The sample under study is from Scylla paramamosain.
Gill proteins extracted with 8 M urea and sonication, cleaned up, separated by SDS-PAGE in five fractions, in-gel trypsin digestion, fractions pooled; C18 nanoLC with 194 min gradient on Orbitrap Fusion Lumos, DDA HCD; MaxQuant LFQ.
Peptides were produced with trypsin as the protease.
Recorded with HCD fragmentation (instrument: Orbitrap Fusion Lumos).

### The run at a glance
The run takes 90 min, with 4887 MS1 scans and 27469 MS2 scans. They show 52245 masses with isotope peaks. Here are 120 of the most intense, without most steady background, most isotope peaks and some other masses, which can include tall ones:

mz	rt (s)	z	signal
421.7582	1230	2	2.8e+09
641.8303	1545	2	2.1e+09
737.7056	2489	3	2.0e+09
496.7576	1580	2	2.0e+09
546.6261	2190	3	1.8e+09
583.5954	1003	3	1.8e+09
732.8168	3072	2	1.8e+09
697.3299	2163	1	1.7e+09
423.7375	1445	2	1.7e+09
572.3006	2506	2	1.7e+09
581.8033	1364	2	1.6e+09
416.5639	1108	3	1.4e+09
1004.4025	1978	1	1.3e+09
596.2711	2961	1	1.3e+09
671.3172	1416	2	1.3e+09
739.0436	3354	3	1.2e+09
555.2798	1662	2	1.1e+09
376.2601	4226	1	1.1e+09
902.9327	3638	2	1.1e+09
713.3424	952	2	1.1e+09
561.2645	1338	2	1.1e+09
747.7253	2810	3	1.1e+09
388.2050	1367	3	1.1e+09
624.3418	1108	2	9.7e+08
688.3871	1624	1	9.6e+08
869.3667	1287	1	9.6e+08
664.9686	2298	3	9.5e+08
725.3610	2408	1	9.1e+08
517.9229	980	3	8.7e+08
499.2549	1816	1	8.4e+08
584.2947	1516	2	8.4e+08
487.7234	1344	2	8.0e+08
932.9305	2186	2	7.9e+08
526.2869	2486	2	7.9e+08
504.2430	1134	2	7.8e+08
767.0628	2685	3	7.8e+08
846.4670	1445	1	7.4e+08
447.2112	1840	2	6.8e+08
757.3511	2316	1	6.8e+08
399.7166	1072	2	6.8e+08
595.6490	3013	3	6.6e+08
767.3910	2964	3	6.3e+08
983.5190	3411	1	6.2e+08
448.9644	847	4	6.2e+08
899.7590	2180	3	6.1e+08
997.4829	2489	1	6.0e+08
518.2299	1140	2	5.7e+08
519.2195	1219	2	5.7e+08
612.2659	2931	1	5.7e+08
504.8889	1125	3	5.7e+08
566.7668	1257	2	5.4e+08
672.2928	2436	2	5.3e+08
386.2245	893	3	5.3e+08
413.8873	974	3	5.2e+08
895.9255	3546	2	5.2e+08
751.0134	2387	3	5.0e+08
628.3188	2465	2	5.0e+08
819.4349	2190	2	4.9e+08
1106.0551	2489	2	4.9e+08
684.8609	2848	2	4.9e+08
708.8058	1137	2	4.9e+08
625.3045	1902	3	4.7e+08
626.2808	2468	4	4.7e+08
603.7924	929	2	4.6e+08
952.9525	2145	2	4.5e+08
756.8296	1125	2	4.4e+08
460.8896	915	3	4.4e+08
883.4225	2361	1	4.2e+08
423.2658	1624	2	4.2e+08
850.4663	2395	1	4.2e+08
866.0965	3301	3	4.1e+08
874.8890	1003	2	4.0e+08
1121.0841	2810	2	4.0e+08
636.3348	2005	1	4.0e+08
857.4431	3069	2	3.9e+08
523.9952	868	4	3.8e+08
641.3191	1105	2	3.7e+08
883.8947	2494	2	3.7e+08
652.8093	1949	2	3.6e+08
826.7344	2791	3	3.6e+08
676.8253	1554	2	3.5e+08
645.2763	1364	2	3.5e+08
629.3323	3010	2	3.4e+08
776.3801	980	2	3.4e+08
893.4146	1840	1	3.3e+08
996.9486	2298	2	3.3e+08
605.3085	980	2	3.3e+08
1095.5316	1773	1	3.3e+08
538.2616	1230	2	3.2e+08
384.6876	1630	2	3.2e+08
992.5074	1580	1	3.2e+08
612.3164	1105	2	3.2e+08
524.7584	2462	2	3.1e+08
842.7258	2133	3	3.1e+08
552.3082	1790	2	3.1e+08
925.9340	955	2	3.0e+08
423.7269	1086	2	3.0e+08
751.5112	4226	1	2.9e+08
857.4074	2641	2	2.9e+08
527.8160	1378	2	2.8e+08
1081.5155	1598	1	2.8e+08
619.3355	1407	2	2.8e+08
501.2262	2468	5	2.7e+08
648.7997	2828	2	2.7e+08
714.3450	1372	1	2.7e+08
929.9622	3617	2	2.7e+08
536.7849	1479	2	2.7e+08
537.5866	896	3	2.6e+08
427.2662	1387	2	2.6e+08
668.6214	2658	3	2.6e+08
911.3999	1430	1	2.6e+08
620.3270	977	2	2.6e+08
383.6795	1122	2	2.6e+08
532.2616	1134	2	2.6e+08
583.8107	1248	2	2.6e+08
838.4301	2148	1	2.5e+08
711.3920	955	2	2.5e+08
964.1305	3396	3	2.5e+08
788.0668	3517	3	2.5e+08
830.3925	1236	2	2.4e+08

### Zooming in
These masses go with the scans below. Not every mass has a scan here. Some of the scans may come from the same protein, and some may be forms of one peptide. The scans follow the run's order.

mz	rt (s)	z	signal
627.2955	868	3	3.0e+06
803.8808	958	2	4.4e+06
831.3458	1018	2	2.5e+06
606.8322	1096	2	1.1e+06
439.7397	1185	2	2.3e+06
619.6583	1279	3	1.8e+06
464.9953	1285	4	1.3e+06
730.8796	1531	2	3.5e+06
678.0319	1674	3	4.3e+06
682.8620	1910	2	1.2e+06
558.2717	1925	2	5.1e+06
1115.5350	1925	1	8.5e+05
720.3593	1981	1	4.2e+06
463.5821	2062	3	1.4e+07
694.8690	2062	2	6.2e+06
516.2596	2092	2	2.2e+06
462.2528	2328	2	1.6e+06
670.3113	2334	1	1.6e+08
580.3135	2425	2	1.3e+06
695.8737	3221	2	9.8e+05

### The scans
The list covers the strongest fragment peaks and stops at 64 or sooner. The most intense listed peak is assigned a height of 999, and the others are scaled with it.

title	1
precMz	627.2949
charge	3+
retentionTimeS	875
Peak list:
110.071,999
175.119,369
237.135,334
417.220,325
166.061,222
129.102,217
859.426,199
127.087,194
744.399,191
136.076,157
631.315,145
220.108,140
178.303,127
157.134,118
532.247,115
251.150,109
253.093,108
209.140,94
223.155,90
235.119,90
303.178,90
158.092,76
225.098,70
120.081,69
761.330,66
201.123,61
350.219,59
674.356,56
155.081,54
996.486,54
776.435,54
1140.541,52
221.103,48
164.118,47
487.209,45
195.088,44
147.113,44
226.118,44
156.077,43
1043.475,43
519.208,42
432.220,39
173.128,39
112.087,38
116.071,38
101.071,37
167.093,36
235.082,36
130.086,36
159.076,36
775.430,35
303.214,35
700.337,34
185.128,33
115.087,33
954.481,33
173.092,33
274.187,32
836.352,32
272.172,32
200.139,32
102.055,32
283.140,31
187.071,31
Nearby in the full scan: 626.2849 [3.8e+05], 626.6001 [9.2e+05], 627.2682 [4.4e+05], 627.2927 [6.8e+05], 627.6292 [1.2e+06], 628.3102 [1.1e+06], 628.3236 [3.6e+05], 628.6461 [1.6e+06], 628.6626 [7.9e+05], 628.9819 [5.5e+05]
Assigned peaks: 110.071 (imm. H), 175.119 (y1), 237.135 (b2), 417.220 (y4), 859.426 (y8), 744.399 (y7), 631.315 (y6), 532.247 (y5), 251.150 (int HL), 253.093 (int HD), 209.140 (a2), 223.155 (int HL-CO), 158.092 (y1-NH3), 225.098 (int SH), 350.219 (b3), 996.486 (y9), 1140.541 (y11), 112.087 (imm. R-NH3), 102.055 (imm. E)
Possible sequences:
  VHLENM(+15.99)GSHDIVDGNAR	99%
From: Spectrin beta chain (O3P69_005118, A0AAW0UD94)

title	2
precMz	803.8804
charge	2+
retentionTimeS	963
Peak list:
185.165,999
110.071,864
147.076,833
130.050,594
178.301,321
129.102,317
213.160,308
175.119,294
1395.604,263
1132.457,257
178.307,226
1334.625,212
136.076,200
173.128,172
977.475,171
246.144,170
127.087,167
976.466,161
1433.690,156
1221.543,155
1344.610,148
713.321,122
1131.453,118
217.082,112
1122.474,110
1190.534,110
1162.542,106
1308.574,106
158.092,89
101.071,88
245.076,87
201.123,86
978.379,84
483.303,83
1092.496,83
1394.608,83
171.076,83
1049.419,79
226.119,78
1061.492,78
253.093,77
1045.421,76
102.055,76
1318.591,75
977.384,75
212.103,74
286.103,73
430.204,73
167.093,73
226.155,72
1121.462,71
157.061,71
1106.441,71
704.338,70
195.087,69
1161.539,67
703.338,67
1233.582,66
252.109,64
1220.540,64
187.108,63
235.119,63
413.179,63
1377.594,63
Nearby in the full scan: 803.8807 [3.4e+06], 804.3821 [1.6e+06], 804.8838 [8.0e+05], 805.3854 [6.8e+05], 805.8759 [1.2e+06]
Assigned peaks: 185.165 (a2), 147.076 (y1), 130.050 (y1-NH3), 213.160 (b2), 977.475 (y9 isotope), 246.144 (y2), 976.466 (y9), 101.071 (imm. Q), 1394.608 (y13), 102.055 (imm. E), 430.204 (int DTGR), 1220.540 (y11)
Possible sequences:
  LVSSEDTGRDEATVQ	70%
  none of these	30%
From: Spectrin beta chain (O3P69_005118, A0AAW0UD94), if the peptide is right

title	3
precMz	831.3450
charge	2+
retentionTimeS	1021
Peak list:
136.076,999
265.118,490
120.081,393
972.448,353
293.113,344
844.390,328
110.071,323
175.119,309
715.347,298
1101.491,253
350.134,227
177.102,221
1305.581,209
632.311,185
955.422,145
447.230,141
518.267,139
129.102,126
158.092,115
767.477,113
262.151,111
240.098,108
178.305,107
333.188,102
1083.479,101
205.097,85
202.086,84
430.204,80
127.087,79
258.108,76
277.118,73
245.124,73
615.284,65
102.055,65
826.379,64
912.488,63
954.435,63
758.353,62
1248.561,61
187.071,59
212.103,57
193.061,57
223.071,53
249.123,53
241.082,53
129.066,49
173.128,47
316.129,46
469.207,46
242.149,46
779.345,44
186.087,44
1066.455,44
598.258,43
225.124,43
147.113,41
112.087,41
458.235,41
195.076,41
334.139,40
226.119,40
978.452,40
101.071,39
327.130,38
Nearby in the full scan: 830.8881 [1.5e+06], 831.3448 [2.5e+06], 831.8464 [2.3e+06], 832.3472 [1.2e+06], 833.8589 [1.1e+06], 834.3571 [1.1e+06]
Assigned peaks: 136.076 (imm. Y), 265.118 (a2), 120.081 (imm. F), 972.448 (y9-CH4SO), 293.113 (b2), 844.390 (y8-CH4SO), 175.119 (y1), 715.347 (y7-CH4SO), 1101.491 (y10-CH4SO), 350.134 (b3), 177.102 (int GF-CO), 1305.581 (y12-CH4SO), 632.311 (y6), 447.230 (y4), 518.267 (y5), 158.092 (y1-NH3), 262.151 (y2), 240.098 (int EQ-H2O), 333.188 (y3), 205.097 (int GF), 430.204 (y4-NH3), 258.108 (int EQ), 277.118 (int FE), 245.124 (y2-NH3), 615.284 (y6-NH3), 102.055 (imm. E), 1248.561 (y11-CH4SO), 187.071 (int EG), 249.123 (int FE-CO), 316.129 (int EGF-H2O), 779.345 (y7), 186.087 (int NA), 112.087 (imm. R-NH3), 334.139 (int EGF), 101.071 (imm. Q)
Possible sequences:
  YEGFEQEM(+15.99)NANASR	99%
From: Spectrin beta chain (O3P69_005118, A0AAW0UD94)

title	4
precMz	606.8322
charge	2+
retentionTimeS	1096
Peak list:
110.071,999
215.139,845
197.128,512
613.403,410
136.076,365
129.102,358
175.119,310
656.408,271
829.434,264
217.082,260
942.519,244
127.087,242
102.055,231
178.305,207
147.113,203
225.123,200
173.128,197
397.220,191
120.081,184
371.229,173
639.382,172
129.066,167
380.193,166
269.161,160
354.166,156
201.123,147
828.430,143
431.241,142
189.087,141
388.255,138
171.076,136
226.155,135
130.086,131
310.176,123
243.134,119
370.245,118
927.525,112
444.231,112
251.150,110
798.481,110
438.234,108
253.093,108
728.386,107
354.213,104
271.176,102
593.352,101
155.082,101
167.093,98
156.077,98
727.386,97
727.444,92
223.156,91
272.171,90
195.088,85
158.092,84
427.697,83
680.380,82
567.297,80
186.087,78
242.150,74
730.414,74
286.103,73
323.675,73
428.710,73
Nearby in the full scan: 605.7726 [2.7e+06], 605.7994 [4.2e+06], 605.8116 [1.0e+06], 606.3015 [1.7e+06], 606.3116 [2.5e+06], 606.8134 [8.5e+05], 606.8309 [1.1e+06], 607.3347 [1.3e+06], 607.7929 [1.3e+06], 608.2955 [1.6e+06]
Assigned peaks: no assignments
Possible sequences: unassigned

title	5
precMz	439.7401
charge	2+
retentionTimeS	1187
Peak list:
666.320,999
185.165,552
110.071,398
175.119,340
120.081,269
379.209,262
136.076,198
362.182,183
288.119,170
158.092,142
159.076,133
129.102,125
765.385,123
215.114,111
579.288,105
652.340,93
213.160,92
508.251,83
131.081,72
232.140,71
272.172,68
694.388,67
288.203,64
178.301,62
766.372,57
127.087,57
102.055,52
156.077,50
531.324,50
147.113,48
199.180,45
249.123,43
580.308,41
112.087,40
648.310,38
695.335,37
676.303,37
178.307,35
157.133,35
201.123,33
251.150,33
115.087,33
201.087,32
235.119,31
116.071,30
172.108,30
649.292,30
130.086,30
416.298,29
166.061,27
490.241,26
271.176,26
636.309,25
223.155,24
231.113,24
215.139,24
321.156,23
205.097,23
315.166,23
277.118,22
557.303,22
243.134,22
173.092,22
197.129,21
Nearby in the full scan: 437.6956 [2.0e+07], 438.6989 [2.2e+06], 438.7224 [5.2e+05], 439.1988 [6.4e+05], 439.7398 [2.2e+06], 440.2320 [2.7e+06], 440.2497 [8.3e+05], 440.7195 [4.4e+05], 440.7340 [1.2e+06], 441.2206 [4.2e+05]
Assigned peaks: 666.320 (y6), 185.165 (a2), 175.119 (y1), 120.081 (imm. F), 379.209 (y3), 362.182 (y3-NH3), 288.119 (int SAE), 158.092 (y1-NH3), 159.076 (int SA), 765.385 (y7), 215.114 (y2-NH3), 579.288 (y5), 213.160 (b2), 508.251 (y4), 131.081 (int SA-CO), 232.140 (y2), 102.055 (imm. E), 249.123 (int EF-CO), 112.087 (imm. R-NH3), 648.310 (y6-H2O), 201.087 (int AE), 649.292 (y6-NH3), 490.241 (y4-H2O), 205.097 (int FG), 277.118 (int EF), 173.092 (int AE-CO)
Possible sequences:
  LVSAEFGR	99%
From: Spectrin beta chain (O3P69_005118, A0AAW0UD94)

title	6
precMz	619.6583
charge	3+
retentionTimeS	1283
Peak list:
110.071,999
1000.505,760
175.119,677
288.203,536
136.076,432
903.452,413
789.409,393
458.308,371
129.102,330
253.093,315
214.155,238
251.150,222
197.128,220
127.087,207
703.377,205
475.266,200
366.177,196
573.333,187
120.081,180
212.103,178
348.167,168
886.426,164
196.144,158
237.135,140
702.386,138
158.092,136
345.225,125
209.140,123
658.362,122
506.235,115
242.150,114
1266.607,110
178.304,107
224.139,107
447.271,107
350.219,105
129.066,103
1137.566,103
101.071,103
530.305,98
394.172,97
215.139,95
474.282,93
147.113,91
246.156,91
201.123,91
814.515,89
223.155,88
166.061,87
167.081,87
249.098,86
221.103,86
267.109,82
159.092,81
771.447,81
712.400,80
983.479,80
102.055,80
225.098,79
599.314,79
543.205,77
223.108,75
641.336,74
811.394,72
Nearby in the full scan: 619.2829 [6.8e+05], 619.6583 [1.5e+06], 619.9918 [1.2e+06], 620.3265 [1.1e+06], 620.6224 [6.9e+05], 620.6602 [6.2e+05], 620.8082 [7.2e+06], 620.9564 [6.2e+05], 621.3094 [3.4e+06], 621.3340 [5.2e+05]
Assigned peaks: 110.071 (imm. H), 1000.505 (y9), 175.119 (y1), 903.452 (y8), 789.409 (y7), 458.308 (y4), 214.155 (a2), 251.150 (int LH), 703.377 (b6-NH3), 475.266 (b4-NH3), 366.177 (int HVE), 573.333 (y5), 212.103 (int PN), 348.167 (int HVE-H2O), 886.426 (y8-NH3), 237.135 (int HV), 158.092 (y1-NH3), 345.225 (y3), 209.140 (int HV-CO), 242.150 (b2), 1266.607 (y11), 224.139 (b2-H2O), 350.219 (int LHV), 1137.566 (y10), 101.071 (a1), 474.282 (b4-H2O), 246.156 (y2), 223.155 (int LH-CO), 249.098 (int EH-H2O), 267.109 (int EH), 983.479 (y9-NH3), 102.055 (imm. E), 543.205 (int PNSED)
Possible sequences:
  QLLHVEHPNSEDIVAR	99%
From: Spectrin beta chain (O3P69_005118, A0AAW0UD94)

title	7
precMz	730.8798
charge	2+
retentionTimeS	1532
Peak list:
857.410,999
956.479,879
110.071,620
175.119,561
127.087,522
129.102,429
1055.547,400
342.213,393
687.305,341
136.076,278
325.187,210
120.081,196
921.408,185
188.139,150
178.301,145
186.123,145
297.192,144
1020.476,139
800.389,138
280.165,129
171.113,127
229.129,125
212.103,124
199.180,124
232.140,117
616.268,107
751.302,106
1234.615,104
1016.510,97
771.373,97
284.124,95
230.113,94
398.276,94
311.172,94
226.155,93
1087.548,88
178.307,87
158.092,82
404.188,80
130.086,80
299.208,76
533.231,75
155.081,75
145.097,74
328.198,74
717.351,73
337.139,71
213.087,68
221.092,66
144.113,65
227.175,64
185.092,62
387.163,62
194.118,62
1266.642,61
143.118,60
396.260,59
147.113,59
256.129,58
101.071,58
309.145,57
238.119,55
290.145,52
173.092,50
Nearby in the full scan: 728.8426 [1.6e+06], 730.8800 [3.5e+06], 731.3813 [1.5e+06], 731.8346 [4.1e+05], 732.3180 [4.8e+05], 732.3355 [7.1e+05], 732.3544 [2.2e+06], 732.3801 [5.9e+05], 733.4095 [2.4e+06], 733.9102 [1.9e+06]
Assigned peaks: 857.410 (y8-CH4SO), 956.479 (y9-CH4SO), 175.119 (y1), 1055.547 (y10-CH4SO), 342.213 (b3), 687.305 (y6-CH4SO), 325.187 (b3-NH3), 921.408 (y8), 1020.476 (y9), 800.389 (y7-CH4SO), 171.113 (b2), 616.268 (y5-CH4SO), 751.302 (y6), 158.092 (y1-NH3), 404.188 (y3), 533.231 (y4), 328.198 (int GK(+43.01)V), 387.163 (y3-NH3), 143.118 (a2), 290.145 (y2)
Possible sequences:
  IGK(+43.01)VVGIAM(+15.99)ENDR	90%
From: Spectrin beta chain (O3P69_005118, A0AAW0UD94)

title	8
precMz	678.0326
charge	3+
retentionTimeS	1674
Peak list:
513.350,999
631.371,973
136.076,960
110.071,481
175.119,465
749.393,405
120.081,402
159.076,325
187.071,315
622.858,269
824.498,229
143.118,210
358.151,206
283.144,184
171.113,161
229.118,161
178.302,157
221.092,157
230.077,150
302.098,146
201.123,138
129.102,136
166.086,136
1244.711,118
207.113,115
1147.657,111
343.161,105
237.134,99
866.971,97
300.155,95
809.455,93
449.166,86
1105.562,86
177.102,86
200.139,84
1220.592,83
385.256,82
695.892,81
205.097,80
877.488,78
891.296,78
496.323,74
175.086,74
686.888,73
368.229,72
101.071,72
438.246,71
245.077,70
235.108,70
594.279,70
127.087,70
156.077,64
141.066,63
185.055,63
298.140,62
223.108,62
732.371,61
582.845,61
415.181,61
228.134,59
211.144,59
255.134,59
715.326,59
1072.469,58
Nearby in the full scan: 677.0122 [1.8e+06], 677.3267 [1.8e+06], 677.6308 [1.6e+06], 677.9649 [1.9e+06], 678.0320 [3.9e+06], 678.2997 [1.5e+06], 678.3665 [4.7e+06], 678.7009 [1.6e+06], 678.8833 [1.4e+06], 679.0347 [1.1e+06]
Assigned peaks: 513.350 (y4), 631.371 (y11++), 175.119 (y1), 159.076 (a2), 187.071 (b2), 622.858 (y11-NH3++), 824.498 (y7), 229.118 (int LD), 230.077 (int DN), 201.123 (int LD-CO), 1244.711 (y11-NH3), 1147.657 (y10-NH3), 343.161 (int LDN), 866.971 (y15++), 300.155 (b3), 809.455 (y14++), 200.139 (int NI-CO), 385.256 (y3), 695.892 (y12++), 496.323 (y4-NH3), 686.888 (y12-H2O++), 368.229 (y3-NH3), 438.246 (int PPSR), 582.845 (y10++), 415.181 (b4), 228.134 (int NI), 211.144 (int PL)
Possible sequences:
  DALDNIEPPSRPVDKPLR	99%
From: Elongation factor 1-alpha (O3P69_014896, I6UGH0)

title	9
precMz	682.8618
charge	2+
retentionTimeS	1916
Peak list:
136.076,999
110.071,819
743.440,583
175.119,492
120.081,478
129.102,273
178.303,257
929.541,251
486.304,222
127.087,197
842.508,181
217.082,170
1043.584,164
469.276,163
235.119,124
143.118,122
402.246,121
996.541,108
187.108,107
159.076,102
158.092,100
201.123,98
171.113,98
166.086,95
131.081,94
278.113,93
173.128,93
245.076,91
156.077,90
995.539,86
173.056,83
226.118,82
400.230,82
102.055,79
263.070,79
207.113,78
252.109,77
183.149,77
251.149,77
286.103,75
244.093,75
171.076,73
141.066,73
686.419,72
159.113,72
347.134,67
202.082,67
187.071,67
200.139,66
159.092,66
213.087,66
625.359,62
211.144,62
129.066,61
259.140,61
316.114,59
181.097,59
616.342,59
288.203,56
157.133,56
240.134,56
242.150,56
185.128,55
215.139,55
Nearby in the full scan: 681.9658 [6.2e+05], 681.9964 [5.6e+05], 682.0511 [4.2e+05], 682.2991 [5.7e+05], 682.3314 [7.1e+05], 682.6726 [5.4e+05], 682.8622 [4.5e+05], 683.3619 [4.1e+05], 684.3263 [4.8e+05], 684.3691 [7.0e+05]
Assigned peaks: 136.076 (imm. Y), 743.440 (y7), 175.119 (y1), 929.541 (y9), 486.304 (y4), 842.508 (y8), 1043.584 (y10), 469.276 (y4-NH3), 159.076 (b2), 158.092 (y1-NH3), 131.081 (a2), 141.066 (b2-H2O), 686.419 (y6), 259.140 (y2-NH3)
Possible sequences:
  SAYNSVGSLPLTR	99%
From: Peptidase M3A/M3B catalytic domain-containing protein (O3P69_000679, A0AAW0UUQ1)

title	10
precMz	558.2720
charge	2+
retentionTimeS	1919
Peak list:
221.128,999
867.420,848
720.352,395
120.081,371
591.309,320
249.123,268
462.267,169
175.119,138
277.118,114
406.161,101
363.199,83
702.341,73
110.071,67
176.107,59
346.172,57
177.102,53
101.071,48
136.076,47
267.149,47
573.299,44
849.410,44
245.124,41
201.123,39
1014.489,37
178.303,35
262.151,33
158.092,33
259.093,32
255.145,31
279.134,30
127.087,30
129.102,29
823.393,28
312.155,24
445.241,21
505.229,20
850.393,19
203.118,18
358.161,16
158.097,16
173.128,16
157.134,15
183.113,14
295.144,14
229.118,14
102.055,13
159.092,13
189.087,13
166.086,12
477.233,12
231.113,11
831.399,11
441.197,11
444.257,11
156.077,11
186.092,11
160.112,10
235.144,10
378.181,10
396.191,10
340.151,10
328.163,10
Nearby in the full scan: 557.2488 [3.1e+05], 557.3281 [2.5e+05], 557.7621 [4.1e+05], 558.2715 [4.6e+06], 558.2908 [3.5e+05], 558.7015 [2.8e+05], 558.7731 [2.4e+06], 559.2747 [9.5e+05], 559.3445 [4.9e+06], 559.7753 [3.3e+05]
Assigned peaks: 221.128 (a2), 867.420 (y7), 720.352 (y6), 120.081 (imm. F), 591.309 (y5), 249.123 (b2), 462.267 (y4), 175.119 (y1), 277.118 (int FE), 406.161 (int FEE), 363.199 (y3), 702.341 (y6-H2O), 346.172 (y3-NH3), 267.149 (int FF-CO), 573.299 (y5-H2O), 849.410 (y7-H2O), 245.124 (y2-NH3), 201.123 (int VT), 1014.489 (y8), 262.151 (y2), 158.092 (y1-NH3), 259.093 (int EE), 445.241 (y4-NH3), 505.229 (int FEEV), 850.393 (y7-NH3), 358.161 (int EEV), 173.128 (int VT-CO), 183.113 (int VT-H2O), 295.144 (int FF), 229.118 (int EV), 102.055 (imm. E), 189.087 (int TS), 231.113 (b2-H2O), 444.257 (y4-H2O), 378.181 (b3-H2O), 396.191 (b3), 340.151 (int EEV-H2O)
Possible sequences:
  TFFEEVTSR	99%
From: beta-N-acetylhexosaminidase (O3P69_016133, A0AAW0SHX7)

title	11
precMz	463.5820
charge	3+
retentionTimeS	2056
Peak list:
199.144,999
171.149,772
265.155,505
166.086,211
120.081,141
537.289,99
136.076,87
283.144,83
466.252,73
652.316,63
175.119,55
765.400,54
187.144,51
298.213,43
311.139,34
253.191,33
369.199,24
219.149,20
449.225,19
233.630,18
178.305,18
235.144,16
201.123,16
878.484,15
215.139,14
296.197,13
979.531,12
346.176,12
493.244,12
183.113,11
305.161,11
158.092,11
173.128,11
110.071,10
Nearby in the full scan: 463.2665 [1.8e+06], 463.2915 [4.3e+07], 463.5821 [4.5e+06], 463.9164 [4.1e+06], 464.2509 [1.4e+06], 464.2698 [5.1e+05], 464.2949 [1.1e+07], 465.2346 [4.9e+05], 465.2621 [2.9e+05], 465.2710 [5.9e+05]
Assigned peaks: 120.081 (imm. F), 537.289 (y5), 136.076 (imm. Y), 283.144 (a2), 466.252 (y4), 652.316 (y6), 175.119 (y1), 765.400 (y7), 311.139 (b2), 369.199 (y3), 449.225 (y4-NH3), 233.630 (y4++), 878.484 (y8), 979.531 (y9), 493.244 (b4-H2O), 158.092 (y1-NH3), 110.071 (imm. H)
Possible sequences:
  FYVTIIDAPGHR	99%
From: Elongation factor 1-alpha (O3P69_014896, I6UGH0)

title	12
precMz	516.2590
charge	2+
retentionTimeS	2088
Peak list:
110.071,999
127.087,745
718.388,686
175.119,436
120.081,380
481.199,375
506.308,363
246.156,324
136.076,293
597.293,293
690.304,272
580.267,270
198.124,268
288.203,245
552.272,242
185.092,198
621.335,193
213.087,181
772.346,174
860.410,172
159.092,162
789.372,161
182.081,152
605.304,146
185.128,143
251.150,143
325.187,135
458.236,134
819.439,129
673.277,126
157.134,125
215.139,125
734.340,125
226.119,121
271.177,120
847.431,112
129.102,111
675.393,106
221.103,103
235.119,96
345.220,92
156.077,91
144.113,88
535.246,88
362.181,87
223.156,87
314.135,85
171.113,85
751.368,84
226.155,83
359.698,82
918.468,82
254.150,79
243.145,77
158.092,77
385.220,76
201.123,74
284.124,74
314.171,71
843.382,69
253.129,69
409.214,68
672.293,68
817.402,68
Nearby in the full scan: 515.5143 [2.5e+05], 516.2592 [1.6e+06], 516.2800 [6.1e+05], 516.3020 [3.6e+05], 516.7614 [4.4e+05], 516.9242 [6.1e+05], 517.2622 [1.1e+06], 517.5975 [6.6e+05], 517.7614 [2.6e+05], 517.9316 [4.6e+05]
Assigned peaks: 718.388 (y6), 175.119 (y1), 120.081 (imm. F), 506.308 (y4), 288.203 (y2), 185.092 (a2), 621.335 (y5), 213.087 (b2), 819.439 (y7), 271.177 (y2-NH3), 314.135 (b3), 359.698 (y6++), 158.092 (y1-NH3), 284.124 (int PDA)
Possible sequences:
  DPTPDAFLR	85%
  none of these	15%
From: Peptidase M3A/M3B catalytic domain-containing protein (O3P69_000679, A0AAW0UUQ1)
Probable second peptide in the scan: LAELFPDAR (2+), giving 185.128 (b2), 246.156 (y2), 314.171 (b3), 458.236 (y4), 605.304 (y5), 847.431 (y7), 918.468 (y8)

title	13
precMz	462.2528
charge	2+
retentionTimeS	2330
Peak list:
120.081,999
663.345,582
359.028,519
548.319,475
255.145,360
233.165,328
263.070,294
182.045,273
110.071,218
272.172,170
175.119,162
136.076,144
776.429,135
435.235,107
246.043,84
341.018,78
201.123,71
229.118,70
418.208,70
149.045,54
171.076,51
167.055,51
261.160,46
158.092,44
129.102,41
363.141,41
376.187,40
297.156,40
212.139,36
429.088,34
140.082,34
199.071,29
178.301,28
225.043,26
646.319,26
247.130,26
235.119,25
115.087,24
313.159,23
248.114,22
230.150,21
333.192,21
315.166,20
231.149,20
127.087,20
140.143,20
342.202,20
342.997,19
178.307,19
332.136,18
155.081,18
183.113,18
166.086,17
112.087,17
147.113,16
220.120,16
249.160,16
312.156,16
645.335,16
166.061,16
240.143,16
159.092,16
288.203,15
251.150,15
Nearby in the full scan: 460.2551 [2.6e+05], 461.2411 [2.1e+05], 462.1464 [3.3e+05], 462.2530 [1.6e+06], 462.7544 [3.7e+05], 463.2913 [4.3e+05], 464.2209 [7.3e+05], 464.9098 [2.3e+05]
Assigned peaks: 120.081 (imm. F), 663.345 (y5), 548.319 (y4), 255.145 (y2-NH3), 233.165 (a2), 272.172 (y2), 175.119 (y1), 136.076 (imm. Y), 776.429 (y6), 435.235 (y3), 201.123 (int LD-CO), 229.118 (int LD), 418.208 (y3-NH3), 261.160 (b2), 158.092 (y1-NH3), 376.187 (b3), 646.319 (y5-NH3), 342.202 (int LDL), 112.087 (imm. R-NH3), 645.335 (y5-H2O)
Possible sequences:
  FLDLYPR	99%
From: Peptidase M3A/M3B catalytic domain-containing protein (O3P69_000679, A0AAW0UUQ1)

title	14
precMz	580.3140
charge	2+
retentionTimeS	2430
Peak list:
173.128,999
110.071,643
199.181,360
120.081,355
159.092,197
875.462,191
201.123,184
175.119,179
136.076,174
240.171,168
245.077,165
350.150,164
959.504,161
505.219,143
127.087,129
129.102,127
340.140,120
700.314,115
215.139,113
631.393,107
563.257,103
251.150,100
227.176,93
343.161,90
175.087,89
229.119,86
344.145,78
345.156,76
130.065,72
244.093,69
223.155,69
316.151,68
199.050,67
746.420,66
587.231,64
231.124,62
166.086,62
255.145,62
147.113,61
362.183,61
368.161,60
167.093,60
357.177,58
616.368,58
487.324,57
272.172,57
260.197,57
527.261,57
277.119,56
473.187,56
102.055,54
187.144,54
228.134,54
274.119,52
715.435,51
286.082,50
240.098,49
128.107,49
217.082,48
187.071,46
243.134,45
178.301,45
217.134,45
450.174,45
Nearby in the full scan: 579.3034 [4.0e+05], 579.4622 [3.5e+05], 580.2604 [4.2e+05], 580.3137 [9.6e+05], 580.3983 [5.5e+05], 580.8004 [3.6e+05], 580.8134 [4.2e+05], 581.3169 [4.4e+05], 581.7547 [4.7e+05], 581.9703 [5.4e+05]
Assigned peaks: 173.128 (a2), 201.123 (b2), 959.504 (y8), 129.102 (y1-H2O), 343.161 (int VEN), 344.145 (int DEV), 316.151 (b3), 147.113 (y1), 357.177 (int ENL), 616.368 (y5), 487.324 (y4), 260.197 (y2), 473.187 (int DEVE), 102.055 (imm. E), 715.435 (y6)
Possible sequences:
  SIDEVENLIK	99%
From: Spectrin beta chain (O3P69_005118, A0AAW0UD94)

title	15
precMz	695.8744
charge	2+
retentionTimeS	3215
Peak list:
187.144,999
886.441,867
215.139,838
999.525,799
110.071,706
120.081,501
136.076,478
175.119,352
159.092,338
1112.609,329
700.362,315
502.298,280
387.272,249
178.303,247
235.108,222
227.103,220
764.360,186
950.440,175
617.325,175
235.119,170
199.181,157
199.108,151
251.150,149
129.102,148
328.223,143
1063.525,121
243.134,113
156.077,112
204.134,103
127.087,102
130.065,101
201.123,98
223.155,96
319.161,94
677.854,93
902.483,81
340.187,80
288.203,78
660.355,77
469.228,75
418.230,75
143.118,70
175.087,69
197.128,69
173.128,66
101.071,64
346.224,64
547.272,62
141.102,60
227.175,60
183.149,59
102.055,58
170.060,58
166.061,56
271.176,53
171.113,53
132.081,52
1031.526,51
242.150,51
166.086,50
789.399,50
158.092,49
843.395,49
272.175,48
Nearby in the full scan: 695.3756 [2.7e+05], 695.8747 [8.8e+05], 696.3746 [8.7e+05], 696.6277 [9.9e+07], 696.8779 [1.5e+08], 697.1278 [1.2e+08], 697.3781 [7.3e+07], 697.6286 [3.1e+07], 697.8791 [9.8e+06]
Assigned peaks: 187.144 (a2), 886.441 (y7-CH4SO), 215.139 (b2), 999.525 (y8-CH4SO), 175.119 (y1), 159.092 (imm. W), 1112.609 (y9-CH4SO), 700.362 (y6-CH4SO), 502.298 (y4), 387.272 (y3), 764.360 (y6), 950.440 (y7), 617.325 (y5), 328.223 (b3), 1063.525 (y8), 288.203 (y2), 197.128 (b2-H2O), 271.176 (y2-NH3), 158.092 (y1-NH3)
Possible sequences:
  TLILWM(+15.99)DDVIR	99%
From: Spectrin beta chain (O3P69_005118, A0AAW0UD94)

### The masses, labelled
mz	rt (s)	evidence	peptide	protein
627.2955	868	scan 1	VHLENM(+15.99)GSHDIVDGNAR	Spectrin beta chain (A0AAW0UD94)
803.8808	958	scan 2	LVSSEDTGRDEATVQ (uncertain)	Spectrin beta chain (A0AAW0UD94), if the peptide is right
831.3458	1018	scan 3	YEGFEQEM(+15.99)NANASR	Spectrin beta chain (A0AAW0UD94)
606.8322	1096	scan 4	unknown	-
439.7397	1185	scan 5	LVSAEFGR	Spectrin beta chain (A0AAW0UD94)
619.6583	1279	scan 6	QLLHVEHPNSEDIVAR	Spectrin beta chain (A0AAW0UD94)
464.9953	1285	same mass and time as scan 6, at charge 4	QLLHVEHPNSEDIVAR	Spectrin beta chain (A0AAW0UD94)
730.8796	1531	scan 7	IGK(+43.01)VVGIAM(+15.99)ENDR	Spectrin beta chain (A0AAW0UD94)
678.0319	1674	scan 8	DALDNIEPPSRPVDKPLR	Elongation factor 1-alpha (I6UGH0)
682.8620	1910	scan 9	SAYNSVGSLPLTR	Peptidase M3A/M3B catalytic domain-containing protein (A0AAW0UUQ1)
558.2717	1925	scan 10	TFFEEVTSR	beta-N-acetylhexosaminidase (A0AAW0SHX7)
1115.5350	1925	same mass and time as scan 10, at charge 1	TFFEEVTSR	beta-N-acetylhexosaminidase (A0AAW0SHX7)
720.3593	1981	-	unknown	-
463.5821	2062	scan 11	FYVTIIDAPGHR	Elongation factor 1-alpha (I6UGH0)
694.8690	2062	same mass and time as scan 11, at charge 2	FYVTIIDAPGHR	Elongation factor 1-alpha (I6UGH0)
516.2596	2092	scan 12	DPTPDAFLR	Peptidase M3A/M3B catalytic domain-containing protein (A0AAW0UUQ1)
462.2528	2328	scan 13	FLDLYPR	Peptidase M3A/M3B catalytic domain-containing protein (A0AAW0UUQ1)
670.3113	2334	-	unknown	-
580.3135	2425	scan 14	SIDEVENLIK	Spectrin beta chain (A0AAW0UD94)
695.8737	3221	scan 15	TLILWM(+15.99)DDVIR	Spectrin beta chain (A0AAW0UD94)

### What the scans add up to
- Scans 1, 3, 5, 6, 7, 14 and 15: 7 peptides of Spectrin beta chain (O3P69_005118, A0AAW0UD94). These scans cover residues 123-139, 285-297, 888-901, 911-926, 1923-1933 and 2041-2058 of its 2417 residues. Scan 2 may belong here too.
- Scans 8 and 11: 2 peptides of Elongation factor 1-alpha (O3P69_014896, I6UGH0). These scans cover residues 85-96 and 230-247 of its 461 residues.
- Scans 9, 12 and 13: 3 peptides of Peptidase M3A/M3B catalytic domain-containing protein (O3P69_000679, A0AAW0UUQ1). These scans cover residues 78-90, 444-450 and 697-705 of its 711 residues.